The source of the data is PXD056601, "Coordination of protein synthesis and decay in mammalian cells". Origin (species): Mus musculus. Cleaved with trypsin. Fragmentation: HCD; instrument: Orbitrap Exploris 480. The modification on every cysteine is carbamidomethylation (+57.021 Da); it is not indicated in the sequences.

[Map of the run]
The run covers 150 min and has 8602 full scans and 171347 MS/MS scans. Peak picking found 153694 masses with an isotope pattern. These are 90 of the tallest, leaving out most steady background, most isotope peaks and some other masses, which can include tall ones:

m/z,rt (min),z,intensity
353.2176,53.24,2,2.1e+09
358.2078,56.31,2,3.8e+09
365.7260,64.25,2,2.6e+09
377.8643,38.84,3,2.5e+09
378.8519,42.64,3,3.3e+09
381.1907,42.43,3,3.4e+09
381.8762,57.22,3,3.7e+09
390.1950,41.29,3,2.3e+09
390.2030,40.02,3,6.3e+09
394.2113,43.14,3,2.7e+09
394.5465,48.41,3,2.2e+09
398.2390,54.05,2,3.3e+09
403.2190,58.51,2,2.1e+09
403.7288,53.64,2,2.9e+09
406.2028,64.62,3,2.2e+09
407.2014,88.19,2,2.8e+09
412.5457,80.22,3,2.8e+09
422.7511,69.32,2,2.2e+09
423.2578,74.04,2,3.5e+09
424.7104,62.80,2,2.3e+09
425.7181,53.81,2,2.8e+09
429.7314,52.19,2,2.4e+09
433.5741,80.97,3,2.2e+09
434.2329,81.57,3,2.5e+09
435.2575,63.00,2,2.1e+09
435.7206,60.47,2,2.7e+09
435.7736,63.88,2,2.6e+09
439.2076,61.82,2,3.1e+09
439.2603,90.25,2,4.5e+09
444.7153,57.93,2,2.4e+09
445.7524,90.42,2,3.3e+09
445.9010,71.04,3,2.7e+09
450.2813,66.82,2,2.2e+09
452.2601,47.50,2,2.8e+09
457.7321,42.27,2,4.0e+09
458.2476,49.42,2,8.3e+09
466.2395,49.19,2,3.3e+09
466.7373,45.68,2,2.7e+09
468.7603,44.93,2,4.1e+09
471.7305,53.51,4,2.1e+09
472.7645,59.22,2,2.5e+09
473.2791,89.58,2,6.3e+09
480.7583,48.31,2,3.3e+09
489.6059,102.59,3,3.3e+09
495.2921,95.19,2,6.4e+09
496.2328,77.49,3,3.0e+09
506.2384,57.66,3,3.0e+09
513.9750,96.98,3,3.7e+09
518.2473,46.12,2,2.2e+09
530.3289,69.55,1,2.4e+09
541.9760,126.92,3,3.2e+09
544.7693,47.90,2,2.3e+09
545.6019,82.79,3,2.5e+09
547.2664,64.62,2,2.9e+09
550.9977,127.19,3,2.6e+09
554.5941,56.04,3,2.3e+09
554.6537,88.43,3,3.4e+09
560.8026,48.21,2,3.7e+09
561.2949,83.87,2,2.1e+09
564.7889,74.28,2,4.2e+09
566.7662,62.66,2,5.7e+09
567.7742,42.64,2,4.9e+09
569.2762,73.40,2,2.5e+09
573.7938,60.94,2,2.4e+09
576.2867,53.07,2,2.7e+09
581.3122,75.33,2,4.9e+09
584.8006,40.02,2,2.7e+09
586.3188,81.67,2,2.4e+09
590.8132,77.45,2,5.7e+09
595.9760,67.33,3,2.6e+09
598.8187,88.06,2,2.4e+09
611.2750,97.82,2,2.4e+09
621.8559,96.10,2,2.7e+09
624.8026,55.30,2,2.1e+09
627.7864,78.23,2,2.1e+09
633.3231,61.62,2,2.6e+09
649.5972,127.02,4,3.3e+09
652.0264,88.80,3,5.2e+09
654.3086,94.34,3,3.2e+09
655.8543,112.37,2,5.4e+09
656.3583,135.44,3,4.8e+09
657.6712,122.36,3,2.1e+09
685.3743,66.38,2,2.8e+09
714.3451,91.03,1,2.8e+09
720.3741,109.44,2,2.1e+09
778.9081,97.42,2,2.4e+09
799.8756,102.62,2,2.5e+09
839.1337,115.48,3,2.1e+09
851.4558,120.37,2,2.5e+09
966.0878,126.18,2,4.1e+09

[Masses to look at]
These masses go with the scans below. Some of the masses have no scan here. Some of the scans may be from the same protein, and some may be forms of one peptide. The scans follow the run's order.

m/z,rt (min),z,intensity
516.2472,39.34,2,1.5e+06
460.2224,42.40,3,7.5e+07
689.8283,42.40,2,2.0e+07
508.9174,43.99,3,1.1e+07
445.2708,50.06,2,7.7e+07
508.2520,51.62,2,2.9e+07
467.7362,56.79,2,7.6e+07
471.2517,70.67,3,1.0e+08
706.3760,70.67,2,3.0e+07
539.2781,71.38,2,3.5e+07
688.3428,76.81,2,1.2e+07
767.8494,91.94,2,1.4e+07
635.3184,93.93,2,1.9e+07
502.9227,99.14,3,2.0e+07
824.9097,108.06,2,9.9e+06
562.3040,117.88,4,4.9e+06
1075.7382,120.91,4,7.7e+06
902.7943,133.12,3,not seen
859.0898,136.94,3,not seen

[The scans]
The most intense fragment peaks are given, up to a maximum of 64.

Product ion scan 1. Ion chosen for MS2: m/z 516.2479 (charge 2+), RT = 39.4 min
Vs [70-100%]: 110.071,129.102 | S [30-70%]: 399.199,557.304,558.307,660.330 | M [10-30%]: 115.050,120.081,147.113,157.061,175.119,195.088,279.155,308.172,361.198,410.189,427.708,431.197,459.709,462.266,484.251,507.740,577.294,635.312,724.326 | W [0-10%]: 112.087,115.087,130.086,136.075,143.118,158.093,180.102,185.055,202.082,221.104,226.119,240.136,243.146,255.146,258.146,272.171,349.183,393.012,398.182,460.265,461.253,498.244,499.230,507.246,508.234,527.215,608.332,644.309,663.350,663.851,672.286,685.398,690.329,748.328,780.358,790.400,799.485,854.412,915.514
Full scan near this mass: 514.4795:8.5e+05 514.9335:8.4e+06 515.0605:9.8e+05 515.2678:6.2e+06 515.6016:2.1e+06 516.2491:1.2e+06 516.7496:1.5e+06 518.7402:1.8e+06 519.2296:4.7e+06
First choice: LGHM[+15.9949]DLSSR (0.99)
Peaks accounted for:
175.119	y1 +R
349.183	y3 +SS
462.266	y4 +L
577.294	y5 +D
724.326	y6 +M[+15.9949]
431.197	y7 2+ +H
459.709	y8 2+ +G
308.172	b3 +LGH
158.093	y1-NH3
660.330	y6-CH4SO
399.199	y7-CH4SO 2+
854.412	y8-CH4SO
427.708	y8-CH4SO 2+
143.118	a2
484.251	parent-CH4SO 2+
507.246	parent-H2O 2+
507.740	parent-NH3 2+
110.071	immonium H
112.087	immonium R-NH3

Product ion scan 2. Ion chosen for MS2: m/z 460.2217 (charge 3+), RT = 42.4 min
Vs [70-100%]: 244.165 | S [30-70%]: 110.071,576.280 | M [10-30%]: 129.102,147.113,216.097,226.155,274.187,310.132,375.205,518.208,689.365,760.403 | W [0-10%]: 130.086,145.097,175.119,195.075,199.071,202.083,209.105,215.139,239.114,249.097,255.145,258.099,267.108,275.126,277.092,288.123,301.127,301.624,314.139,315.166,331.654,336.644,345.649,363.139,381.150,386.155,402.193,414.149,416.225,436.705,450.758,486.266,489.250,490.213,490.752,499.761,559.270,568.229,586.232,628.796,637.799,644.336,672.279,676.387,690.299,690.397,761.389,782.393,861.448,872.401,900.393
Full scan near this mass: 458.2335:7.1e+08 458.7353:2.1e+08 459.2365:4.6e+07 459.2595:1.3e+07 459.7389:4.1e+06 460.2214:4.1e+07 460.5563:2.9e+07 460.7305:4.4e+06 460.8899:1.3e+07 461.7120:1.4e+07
First choice: NEHHTALSNMPK (0.99)
Peaks accounted for:
147.113	y1 +K
244.165	y2 +P
375.205	y3 +M
489.250	y4 +N
576.280	y5 +S
689.365	y6 +L
760.403	y7 +A
861.448	y8 +T
499.761	y9 2+ +H
381.150	b3 +NEH
518.208	b4 +H
310.132	b5 2+ +T
690.299	b6 +A
345.649	b6 2+
402.193	b7 2+ +L
129.102	y1-H2O
130.086	y1-NH3
226.155	y2-H2O
490.752	y9-H2O 2+
363.139	b3-H2O
301.127	b5-H2O 2+
672.279	b6-H2O
336.644	b6-H2O 2+
872.401	b8-H2O
436.705	b8-H2O 2+
216.097	a2
490.213	a4
202.083	int. SN
239.114	int. HT
249.097	int. EH-H2O
267.108	int. EH
275.126	int. HH
315.166	int. LSN
110.071	immonium H

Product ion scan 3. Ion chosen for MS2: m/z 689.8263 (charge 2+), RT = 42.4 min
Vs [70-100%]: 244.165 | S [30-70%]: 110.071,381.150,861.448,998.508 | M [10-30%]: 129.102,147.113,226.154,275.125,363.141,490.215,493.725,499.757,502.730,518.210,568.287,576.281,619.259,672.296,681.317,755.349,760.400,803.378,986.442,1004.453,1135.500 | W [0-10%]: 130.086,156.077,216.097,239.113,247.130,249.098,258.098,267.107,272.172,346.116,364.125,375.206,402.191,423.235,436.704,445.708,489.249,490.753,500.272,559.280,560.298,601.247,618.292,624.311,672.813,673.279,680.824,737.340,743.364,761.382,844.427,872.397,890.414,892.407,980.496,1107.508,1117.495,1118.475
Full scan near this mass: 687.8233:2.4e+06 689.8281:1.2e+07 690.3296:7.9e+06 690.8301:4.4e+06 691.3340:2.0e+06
Same neutral mass as scan 2, in a different charge state and at about the same time. The peaks in common include scan 2's y1, y2, y3, y4, y5, y7, y8 and y9 2+.
First choice: NEHHTALSNMPK (0.99)
Peaks accounted for:
147.113	y1 +K
244.165	y2 +P
375.206	y3 +M
489.249	y4 +N
576.281	y5 +S
760.400	y7 +AL
861.448	y8 +T
998.508	y9 +H
499.757	y9 2+
568.287	y10 2+ +H
381.150	b3 +NEH
518.210	b4 +H
619.259	b5 +T
803.378	b7 +AL
402.191	b7 2+
890.414	b8 +S
445.708	b8 2+
1004.453	b9 +N
502.730	b9 2+
1135.500	b10 +M
129.102	y1-H2O
130.086	y1-NH3
226.154	y2-H2O
844.427	y8-NH3
980.496	y9-H2O
490.753	y9-H2O 2+
559.280	y10-H2O 2+
363.141	b3-H2O
364.125	b3-NH3
601.247	b5-H2O
872.397	b8-H2O
436.704	b8-H2O 2+
986.442	b9-H2O
493.725	b9-H2O 2+
1118.475	b10-NH3
216.097	a2
490.215	a4
680.824	parent-H2O 2+
681.317	parent-NH3 2+
239.113	int. HT
247.130	int. HH-CO
249.098	int. EH-H2O
267.107	int. EH
275.125	int. HH
423.235	int. HTAL
110.071	immonium H

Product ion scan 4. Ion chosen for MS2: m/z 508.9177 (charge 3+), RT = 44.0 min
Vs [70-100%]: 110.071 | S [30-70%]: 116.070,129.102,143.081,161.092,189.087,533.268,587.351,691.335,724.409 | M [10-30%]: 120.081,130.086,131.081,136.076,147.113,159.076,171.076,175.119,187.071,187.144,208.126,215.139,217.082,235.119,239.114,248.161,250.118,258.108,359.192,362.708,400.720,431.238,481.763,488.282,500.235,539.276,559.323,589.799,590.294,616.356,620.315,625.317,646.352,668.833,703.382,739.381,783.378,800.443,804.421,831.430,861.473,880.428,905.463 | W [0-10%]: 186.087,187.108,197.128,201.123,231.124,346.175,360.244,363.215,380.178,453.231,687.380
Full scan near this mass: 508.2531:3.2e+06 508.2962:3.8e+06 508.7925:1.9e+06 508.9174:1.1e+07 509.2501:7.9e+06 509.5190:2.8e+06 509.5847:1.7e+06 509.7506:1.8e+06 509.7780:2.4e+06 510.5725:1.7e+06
First choice: STSATDTHHVELAR (0.99)
Peaks accounted for:
175.119	y1 +R
488.282	y4 +ELA
587.351	y5 +V
724.409	y6 +H
362.708	y6 2+
861.473	y7 +H
431.238	y7 2+
481.763	y8 2+ +T
539.276	y9 2+ +D
589.799	y10 2+ +T
625.317	y11 2+ +A
668.833	y12 2+ +S
189.087	b2 +ST
171.076	b2-H2O
258.108	b3-H2O
161.092	a2
110.071	immonium H

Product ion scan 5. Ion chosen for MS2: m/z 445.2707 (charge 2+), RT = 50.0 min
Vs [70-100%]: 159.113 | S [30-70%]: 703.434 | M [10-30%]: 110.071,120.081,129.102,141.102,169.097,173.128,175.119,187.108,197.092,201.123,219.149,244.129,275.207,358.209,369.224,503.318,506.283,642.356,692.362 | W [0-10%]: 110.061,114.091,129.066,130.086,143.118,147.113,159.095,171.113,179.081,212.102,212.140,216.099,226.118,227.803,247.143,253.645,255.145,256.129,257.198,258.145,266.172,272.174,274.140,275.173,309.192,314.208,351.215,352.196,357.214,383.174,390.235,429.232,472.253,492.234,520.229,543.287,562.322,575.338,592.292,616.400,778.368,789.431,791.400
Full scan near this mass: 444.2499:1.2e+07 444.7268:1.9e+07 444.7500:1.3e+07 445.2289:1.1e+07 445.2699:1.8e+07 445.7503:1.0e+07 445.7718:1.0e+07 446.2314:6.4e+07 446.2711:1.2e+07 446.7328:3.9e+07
First choice: SVSLLDKK (0.99)
Peaks accounted for:
147.113	y1 +K
275.207	y2 +K
390.235	y3 +D
503.318	y4 +L
616.400	y5 +L
703.434	y6 +S
187.108	b2 +SV
274.140	b3 +S
129.102	y1-H2O
130.086	y1-NH3
257.198	y2-H2O
169.097	b2-H2O
256.129	b3-H2O
159.113	a2
314.208	int. SLL
357.214	int. LDK
429.232	int. SLLD

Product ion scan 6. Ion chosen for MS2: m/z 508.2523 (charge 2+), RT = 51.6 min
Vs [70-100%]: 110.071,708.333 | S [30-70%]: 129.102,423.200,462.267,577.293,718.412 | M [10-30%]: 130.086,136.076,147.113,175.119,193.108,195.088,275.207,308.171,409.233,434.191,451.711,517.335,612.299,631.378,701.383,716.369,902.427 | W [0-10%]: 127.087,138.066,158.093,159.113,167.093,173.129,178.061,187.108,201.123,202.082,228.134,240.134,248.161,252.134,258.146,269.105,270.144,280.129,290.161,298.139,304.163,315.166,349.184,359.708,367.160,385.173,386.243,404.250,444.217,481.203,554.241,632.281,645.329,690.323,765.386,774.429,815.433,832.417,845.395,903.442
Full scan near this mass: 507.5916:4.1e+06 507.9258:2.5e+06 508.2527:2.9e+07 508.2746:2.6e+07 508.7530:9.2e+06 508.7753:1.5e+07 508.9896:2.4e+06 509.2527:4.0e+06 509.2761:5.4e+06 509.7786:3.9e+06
Relative to scan 1, this peptide measures about 15.99 Da lighter. Recurring here: scan 1's b3, y1, y3, y4 and y5. Shifted by that mass, divided by the ion's charge: that scan's y6 to 708.333, y7 2+ to 423.200, y8 2+ to 451.711.
First choice: LGHMDLSSR (0.99)
Peaks accounted for:
175.119	y1 +R
349.184	y3 +SS
462.267	y4 +L
577.293	y5 +D
708.333	y6 +M
845.395	y7 +H
423.200	y7 2+
451.711	y8 2+ +G
308.171	b3 +LGH
554.241	b5 +MD
158.093	y1-NH3
690.323	y6-H2O
290.161	b3-H2O
167.093	int. GH-CO
173.129	int. LS-CO
195.088	int. GH
201.123	int. LS
269.105	int. HM
110.071	immonium H

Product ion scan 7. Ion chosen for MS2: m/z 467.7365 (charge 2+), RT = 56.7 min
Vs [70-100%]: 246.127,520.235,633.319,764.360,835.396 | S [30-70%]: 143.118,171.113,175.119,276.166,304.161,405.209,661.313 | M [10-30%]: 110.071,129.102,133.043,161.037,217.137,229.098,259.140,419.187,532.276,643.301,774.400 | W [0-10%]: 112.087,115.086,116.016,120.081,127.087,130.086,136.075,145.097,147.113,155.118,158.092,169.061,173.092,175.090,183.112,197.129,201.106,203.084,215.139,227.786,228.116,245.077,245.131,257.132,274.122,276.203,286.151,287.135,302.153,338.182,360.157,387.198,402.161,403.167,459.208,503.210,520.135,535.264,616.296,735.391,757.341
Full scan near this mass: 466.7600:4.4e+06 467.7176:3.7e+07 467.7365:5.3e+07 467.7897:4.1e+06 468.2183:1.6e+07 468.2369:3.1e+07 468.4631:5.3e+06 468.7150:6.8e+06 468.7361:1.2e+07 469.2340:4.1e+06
First choice: VAMIDETR (0.99)
Peaks accounted for:
175.119	y1 +R
276.166	y2 +T
405.209	y3 +E
520.235	y4 +D
633.319	y5 +I
764.360	y6 +M
835.396	y7 +A
171.113	b2 +VA
302.153	b3 +M
158.092	y1-NH3
259.140	y2-NH3
387.198	y3-H2O
503.210	y4-NH3
616.296	y5-NH3
143.118	a2
175.090	int. AM-CO
203.084	int. AM
217.137	int. MI-CO
245.077	int. DE
245.131	int. MI
360.157	int. MID
459.208	int. IDET
112.087	immonium R-NH3

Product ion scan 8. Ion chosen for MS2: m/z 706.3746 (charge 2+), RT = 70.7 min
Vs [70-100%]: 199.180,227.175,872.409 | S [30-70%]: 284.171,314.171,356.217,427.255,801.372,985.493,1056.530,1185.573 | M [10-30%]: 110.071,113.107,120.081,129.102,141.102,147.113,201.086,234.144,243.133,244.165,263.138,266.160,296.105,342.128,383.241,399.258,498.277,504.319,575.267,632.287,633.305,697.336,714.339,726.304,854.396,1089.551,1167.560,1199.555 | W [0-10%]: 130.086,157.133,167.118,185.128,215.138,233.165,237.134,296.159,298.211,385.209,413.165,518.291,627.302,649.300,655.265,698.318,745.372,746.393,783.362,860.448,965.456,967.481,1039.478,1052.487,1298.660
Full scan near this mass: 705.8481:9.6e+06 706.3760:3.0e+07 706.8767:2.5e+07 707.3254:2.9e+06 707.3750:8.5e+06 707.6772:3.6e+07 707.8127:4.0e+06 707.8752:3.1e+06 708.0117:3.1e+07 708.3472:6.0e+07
First choice: ILEALASSEDVHK (0.99)
Peaks accounted for:
147.113	y1 +K
284.171	y2 +H
383.241	y3 +V
714.339	y6 +SED
801.372	y7 +S
872.409	y8 +A
985.493	y9 +L
1056.530	y10 +A
1185.573	y11 +E
1298.660	y12 +L
227.175	b2 +IL
356.217	b3 +E
427.255	b4 +A
129.102	y1-H2O
130.086	y1-NH3
266.160	y2-H2O
783.362	y7-H2O
854.396	y8-H2O
967.481	y9-H2O
1167.560	y11-H2O
199.180	a2
399.258	a4
157.133	int. AL-CO
185.128	int. AL
201.086	int. EA
215.138	int. LE-CO
237.134	int. VH
243.133	int. LE
296.159	int. LEA-H2O
314.171	int. LEA
385.209	int. EALA
110.071	immonium H

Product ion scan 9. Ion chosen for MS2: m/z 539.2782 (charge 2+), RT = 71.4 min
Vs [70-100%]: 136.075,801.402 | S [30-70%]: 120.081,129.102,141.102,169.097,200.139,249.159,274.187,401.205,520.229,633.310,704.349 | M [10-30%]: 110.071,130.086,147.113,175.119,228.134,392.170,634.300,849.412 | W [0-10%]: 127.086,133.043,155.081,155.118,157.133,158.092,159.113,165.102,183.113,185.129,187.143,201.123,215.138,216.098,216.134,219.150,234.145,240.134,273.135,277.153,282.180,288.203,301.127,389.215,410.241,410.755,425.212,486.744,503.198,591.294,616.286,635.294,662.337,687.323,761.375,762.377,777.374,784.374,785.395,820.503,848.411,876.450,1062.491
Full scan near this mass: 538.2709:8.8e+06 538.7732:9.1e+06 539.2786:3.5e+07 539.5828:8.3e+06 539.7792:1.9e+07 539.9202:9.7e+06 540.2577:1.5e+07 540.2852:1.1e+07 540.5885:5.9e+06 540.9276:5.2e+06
First choice: YLPALQGCR (0.99)
Peaks accounted for:
175.119	y1 +R
392.170	y3 +GC
520.229	y4 +Q
633.310	y5 +L
704.349	y6 +A
801.402	y7 +P
401.205	y7 2+
277.153	b2 +YL
158.092	y1-NH3
503.198	y4-NH3
616.286	y5-NH3
687.323	y6-NH3
784.374	y7-NH3
249.159	a2
141.102	int. PA-CO
157.133	int. AL-CO
169.097	int. PA
185.129	int. AL
282.180	int. LPA
410.241	int. PALQ
133.043	immonium C(cam)
136.075	immonium Y

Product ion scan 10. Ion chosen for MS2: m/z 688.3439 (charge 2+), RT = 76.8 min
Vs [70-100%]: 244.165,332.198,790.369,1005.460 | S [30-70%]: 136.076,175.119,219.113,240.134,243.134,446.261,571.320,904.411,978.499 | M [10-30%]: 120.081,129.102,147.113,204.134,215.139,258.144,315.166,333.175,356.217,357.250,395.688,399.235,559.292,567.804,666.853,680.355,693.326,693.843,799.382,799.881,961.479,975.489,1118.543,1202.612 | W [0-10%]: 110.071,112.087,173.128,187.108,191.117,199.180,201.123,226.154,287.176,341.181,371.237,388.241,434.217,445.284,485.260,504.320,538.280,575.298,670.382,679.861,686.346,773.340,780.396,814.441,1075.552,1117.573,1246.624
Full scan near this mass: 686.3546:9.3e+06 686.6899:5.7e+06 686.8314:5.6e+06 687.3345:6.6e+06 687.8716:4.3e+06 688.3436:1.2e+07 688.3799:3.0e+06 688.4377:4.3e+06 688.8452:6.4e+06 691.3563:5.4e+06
First choice: GSIITNPCVVCR (0.99)
Peaks accounted for:
175.119	y1 +R
434.217	y3 +VC
790.369	y6 +PCV
395.688	y6 2+
904.411	y7 +N
1005.460	y8 +T
1118.543	y9 +I
258.144	b3 +GSI
773.340	y6-NH3
240.134	b3-H2O
112.087	immonium R-NH3

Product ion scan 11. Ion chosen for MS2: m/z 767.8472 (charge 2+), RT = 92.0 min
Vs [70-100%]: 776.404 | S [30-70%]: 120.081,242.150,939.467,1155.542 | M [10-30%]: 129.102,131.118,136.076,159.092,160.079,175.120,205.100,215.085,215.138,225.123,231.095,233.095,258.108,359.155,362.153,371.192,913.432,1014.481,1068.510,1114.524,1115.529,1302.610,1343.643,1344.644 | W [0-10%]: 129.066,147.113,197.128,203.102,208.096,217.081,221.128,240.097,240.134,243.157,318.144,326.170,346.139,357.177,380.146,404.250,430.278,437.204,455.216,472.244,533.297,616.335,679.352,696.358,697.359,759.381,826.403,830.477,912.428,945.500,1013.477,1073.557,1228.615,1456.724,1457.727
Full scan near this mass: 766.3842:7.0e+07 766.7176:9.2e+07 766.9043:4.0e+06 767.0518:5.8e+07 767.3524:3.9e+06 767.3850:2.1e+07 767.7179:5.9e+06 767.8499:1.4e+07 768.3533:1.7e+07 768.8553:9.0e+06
First choice: MTFSEYPYNNLR (0.90)
Peaks accounted for:
175.120	y1 +R
679.352	y5
776.404	y6 +P
939.467	y7 +Y
1068.510	y8 +E
1155.542	y9 +S
1302.610	y10 +F
233.095	b2 +MT
759.381	y6-NH3
215.085	b2-H2O
362.153	b3-H2O
205.100	a2
217.081	int. SE
380.146	int. SEY
120.081	immonium F
136.076	immonium Y
Probable second peptide in the scan: IQEITEQLDITTSEYEKEK [z=3] - y1 147.113, b2 242.150, b3 371.192, y3 404.250, y5 696.358, y7 912.428, y8 1013.477, y9 1114.524

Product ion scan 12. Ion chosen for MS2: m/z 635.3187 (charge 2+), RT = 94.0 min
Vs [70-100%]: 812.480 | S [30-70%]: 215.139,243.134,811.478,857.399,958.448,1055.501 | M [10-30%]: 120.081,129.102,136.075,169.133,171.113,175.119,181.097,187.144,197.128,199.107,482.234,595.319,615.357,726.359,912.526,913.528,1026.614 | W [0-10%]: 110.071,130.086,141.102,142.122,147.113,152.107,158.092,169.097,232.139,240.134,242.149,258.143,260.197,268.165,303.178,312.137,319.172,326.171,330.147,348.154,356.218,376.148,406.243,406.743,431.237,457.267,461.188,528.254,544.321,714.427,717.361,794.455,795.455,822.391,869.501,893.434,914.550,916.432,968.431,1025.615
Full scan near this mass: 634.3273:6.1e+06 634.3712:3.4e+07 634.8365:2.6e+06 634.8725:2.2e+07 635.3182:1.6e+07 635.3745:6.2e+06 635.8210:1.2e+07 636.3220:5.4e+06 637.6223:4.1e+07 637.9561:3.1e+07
First choice: LTPTMMLYSGR (0.99)
Peaks accounted for:
175.119	y1 +R
232.139	y2 +G
319.172	y3 +S
482.234	y4 +Y
595.319	y5 +L
726.359	y6 +M
857.399	y7 +M
958.448	y8 +T
1055.501	y9 +P
528.254	y9 2+
215.139	b2 +LT
158.092	y1-NH3
197.128	b2-H2O
187.144	a2
312.137	int. PTM-H2O
330.147	int. PTM
461.188	int. PTMM
136.075	immonium Y

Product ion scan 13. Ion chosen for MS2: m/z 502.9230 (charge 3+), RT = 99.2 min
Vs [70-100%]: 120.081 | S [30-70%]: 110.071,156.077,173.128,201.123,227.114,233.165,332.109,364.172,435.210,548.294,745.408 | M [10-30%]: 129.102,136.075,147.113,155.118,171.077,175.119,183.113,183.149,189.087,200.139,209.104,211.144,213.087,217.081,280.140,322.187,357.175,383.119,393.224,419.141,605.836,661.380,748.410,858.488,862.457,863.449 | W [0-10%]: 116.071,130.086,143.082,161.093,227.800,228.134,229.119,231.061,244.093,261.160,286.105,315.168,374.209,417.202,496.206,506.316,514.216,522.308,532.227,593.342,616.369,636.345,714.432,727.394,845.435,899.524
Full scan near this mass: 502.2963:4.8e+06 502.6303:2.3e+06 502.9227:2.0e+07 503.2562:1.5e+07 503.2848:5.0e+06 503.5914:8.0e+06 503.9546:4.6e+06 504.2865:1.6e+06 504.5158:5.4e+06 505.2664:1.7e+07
First choice: LSTDDLNSLIAHAH (0.99)
Peaks accounted for:
156.077	y1 +H
227.114	y2 +A
364.172	y3 +H
435.210	y4 +A
548.294	y5 +I
661.380	y6 +L
748.410	y7 +S
862.457	y8 +N
201.123	b2 +LS
417.202	b4 +TD
532.227	b5 +D
209.104	y2-H2O
183.113	b2-H2O
514.216	b5-H2O
173.128	a2
280.140	int. AHA
315.168	int. LNS
322.187	int. IAH
332.109	int. TDD
393.224	int. IAHA
419.141	int. STDD
110.071	immonium H

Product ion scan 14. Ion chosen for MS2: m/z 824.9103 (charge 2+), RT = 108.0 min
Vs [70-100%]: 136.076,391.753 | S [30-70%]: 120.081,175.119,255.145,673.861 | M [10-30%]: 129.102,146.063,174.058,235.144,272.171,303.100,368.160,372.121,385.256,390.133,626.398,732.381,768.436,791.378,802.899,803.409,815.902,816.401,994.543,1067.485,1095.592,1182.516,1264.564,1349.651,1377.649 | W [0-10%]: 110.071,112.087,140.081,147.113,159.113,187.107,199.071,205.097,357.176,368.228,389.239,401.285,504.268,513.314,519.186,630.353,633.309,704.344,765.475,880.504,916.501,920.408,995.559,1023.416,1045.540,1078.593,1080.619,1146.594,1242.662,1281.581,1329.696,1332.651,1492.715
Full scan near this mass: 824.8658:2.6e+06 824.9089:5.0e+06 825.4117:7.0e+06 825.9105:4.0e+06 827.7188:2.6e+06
First choice: [+42.0106]-MESFTNDRLQLPR (0.99)
Peaks accounted for:
175.119	y1 +R
272.171	y2 +P
385.256	y3 +L
513.314	y4 +Q
626.398	y5 +L
391.753	y6 2+ +R
673.861	y11 2+
174.058	b1 +[+42.0106]-M
303.100	b2 +E
390.133	b3 +S
1023.416	b8
1264.564	b10 +LQ
1377.649	b11 +L
255.145	y2-NH3
368.228	y3-NH3
765.475	y6-NH3
880.504	y7-NH3
994.543	y8-NH3
1095.592	y9-NH3
1242.662	y10-NH3
1329.696	y11-NH3
372.121	b3-H2O
519.186	b4-H2O
146.063	a1
1349.651	a11
815.902	parent-H2O 2+
816.401	parent-NH3 2+
112.087	immonium R-NH3
120.081	immonium F
Probable second peptide in the scan: FGYVDFESAEDLEK [z=2] - y1 147.113, b2 205.097, b3 368.160, y3 389.239, y4 504.268, y5 633.309, y6 704.344, y7 791.378, y9 1067.485, y10 1182.516, y11 1281.581

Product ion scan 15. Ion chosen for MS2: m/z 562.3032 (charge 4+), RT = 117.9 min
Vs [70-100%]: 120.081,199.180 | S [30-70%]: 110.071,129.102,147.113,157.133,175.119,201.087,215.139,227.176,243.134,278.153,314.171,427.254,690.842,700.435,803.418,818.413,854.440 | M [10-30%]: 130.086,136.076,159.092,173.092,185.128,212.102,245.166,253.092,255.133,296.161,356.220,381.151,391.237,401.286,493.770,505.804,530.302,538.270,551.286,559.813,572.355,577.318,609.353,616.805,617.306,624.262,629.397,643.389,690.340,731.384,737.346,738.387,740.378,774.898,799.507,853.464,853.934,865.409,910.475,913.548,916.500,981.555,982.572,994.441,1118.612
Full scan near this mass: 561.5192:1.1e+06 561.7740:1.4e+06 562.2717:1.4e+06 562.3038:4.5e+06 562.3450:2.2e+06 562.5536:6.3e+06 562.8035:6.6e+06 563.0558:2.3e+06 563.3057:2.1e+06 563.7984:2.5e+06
Against scan 8, this peptide measures about 834.45 Da heavier. The peaks in common include scan 8's b2, b3, b4 and y1. Moved by the same mass: scan 8's y2 to 1118.612 (y8 here).
First choice: ILEALASSEDVHKLYWLMK (0.99)
Peaks accounted for:
147.113	y1 +K
278.153	y2 +M
391.237	y3 +L
577.318	y4 +W
740.378	y5 +Y
853.464	y6 +L
981.555	y7 +K
1118.612	y8 +H
559.813	y8 2+
609.353	y9 2+ +V
731.384	y11 2+ +ED
774.898	y12 2+ +S
818.413	y13 2+ +S
853.934	y14 2+ +A
910.475	y15 2+ +L
227.176	b2 +IL
356.220	b3 +E
427.254	b4 +A
129.102	y1-H2O
130.086	y1-NH3
199.180	a2
296.161	int. LEA-H2O
314.171	int. LEA
110.071	immonium H
136.076	immonium Y
159.092	immonium W
854.440	y14 2+ isotope
Probable second peptide in the scan: LPNVALDLLR [z=2] - y1 175.119, y3 401.286, y5 629.397, y6 700.435, y7 799.507, y8 913.548

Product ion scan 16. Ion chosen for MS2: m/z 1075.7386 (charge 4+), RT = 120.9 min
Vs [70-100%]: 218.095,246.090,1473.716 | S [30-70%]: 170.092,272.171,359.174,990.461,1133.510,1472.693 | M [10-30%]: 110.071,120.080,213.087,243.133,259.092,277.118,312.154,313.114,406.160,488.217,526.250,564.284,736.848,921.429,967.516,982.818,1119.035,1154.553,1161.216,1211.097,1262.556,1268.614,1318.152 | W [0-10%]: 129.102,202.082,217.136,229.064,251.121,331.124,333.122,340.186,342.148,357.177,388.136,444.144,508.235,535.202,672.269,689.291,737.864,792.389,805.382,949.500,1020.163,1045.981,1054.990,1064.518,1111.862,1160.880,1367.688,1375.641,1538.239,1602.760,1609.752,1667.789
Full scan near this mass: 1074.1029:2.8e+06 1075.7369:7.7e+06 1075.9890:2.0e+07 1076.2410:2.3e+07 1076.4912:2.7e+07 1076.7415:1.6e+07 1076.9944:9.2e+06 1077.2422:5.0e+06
First choice: NMIENSMFEEEPDVVDLAKEPCLHPLEPDEVEYEPR (0.99)
Peaks accounted for:
272.171	y2 +PR
564.284	y4 +YE
792.389	y6 +VE
921.429	y7 +E
1133.510	y9 +PD
1262.556	y10 +E
1375.641	y11 +L
1472.693	y12 +P
736.848	y12 2+
1609.752	y13 +H
805.382	y13 2+
990.461	y16 2+ +PCL
1054.990	y17 2+ +E
1119.035	y18 2+ +K
1154.553	y19 2+ +A
1211.097	y20 2+ +L
1268.614	y21 2+ +D
1318.152	y22 2+ +V
1367.688	y23 2+ +V
1473.716	y25 2+ +PD
982.818	y25 3+
1538.239	y26 2+ +E
1602.760	y27 2+ +E
1111.862	y28 3+ +E
1160.880	y29 3+ +F
246.090	b2 +NM
359.174	b3 +I
488.217	b4 +E
689.291	b6 +NS
1045.981	y17-H2O 2+
229.064	b2-NH3
342.148	b3-NH3
672.269	b6-NH3
218.095	a2
202.082	int. NS
213.087	int. PD
243.133	int. IE
259.092	int. EE
277.118	int. FE
312.154	int. PDV
313.114	int. ENS-H2O
331.124	int. ENS
333.122	int. NSM
340.186	int. PLE
357.177	int. IEN
388.136	int. EEE
406.160	int. FEE
508.235	int. PCLH
526.250	int. PDVVD
535.202	int. FEEE
110.071	immonium H
120.080	immonium F
1161.216	y29 3+ isotope

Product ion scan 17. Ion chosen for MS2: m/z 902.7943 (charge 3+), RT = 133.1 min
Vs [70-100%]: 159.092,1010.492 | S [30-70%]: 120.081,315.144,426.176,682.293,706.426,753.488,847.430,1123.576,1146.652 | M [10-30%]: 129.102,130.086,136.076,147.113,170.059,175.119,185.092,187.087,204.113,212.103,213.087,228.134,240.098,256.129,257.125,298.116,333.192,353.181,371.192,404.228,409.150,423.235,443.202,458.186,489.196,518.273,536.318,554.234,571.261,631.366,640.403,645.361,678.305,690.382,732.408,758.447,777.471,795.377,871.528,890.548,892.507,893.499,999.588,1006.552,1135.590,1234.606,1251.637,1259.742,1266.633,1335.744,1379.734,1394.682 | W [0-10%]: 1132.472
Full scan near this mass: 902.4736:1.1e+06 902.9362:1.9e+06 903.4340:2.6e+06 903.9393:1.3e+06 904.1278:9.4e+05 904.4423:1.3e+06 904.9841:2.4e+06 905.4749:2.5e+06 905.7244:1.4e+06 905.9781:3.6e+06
First choice: KLDLVAIPDFEAGAMENWGLLTFR (0.90)
Peaks accounted for:
175.119	y1 +R
423.235	y3 +TF
536.318	y4 +L
706.426	y6 +GL
892.507	y7 +W
1006.552	y8 +N
1135.590	y9 +E
1266.633	y10 +M
1394.682	y12 +GA
640.403	b6
753.488	b7 +I
489.196	int. PDFE
120.081	immonium F
159.092	immonium W

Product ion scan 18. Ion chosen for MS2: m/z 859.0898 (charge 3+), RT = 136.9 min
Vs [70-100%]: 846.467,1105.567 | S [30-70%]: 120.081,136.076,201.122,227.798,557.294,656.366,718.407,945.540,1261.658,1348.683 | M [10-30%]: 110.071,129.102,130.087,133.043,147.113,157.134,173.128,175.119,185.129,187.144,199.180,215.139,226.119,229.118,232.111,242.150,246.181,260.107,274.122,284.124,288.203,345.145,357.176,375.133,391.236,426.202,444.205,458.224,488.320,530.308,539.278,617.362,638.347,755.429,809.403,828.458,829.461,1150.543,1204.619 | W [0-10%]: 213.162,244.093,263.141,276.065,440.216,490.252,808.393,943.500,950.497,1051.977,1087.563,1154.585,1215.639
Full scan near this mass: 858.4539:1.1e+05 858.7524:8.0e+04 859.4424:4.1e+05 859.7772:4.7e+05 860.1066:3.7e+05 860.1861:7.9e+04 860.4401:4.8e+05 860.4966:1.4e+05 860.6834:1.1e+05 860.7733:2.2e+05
First choice: unidentified

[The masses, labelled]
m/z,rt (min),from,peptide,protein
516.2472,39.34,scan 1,LGHM[+15.9949]DLSSR,Lnpep
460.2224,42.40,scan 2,NEHHTALSNMPK,Lnpep
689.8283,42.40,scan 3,NEHHTALSNMPK,Lnpep
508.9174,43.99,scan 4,STSATDTHHVELAR,Bckdk
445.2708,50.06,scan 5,SVSLLDKK,Lnpep
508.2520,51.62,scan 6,LGHMDLSSR,Lnpep
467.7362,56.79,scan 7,VAMIDETR,Immt
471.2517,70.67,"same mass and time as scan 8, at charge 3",ILEALASSEDVHK,Lnpep
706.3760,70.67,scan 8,ILEALASSEDVHK,Lnpep
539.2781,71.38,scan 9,YLPALQGCR,Cdk11b
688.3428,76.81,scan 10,GSIITNPCVVCR,Dnaja3
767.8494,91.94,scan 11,MTFSEYPYNNLR,Cdk11b
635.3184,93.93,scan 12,LTPTMMLYSGR,Bckdk
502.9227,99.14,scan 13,LSTDDLNSLIAHAH,Immt
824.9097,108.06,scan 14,[+42.0106]-MESFTNDRLQLPR,Lnpep
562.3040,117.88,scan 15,ILEALASSEDVHKLYWLMK,Lnpep
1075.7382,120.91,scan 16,NMIENSMFEEEPDVVDLAKEPCLHPLEPDEVEYEPR,Lnpep
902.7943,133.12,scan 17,KLDLVAIPDFEAGAMENWGLLTFR,Lnpep
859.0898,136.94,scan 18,unassigned,-

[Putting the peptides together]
- Scans 1, 2, 3, 5, 6, 8, 14, 15, 16 and 17: 8 peptides of Leucyl-cystinyl aminopeptidase (Lnpep, Q8C129). These scans cover residues 1-49, 322-333, 416-439, 670-677, 782-790 and 893-911 of its 1025 residues.
- Scans 4 and 12: 2 peptides of Branched-chain alpha-ketoacid dehydrogenase kinase (Bckdk, O55028). These scans cover residues 31-44 and 70-80 of its 412 residues.
- Scans 7 and 13: 2 peptides of MICOS complex subunit Mic60 (Immt, Q8CAQ8). These scans cover residues 395-408 and 644-651 of its 757 residues.
- Scans 9 and 11: 2 peptides of Cyclin-dependent kinase 11B (Cdk11b, P24788). These scans cover residues 414-422 and 663-674 of its 784 residues.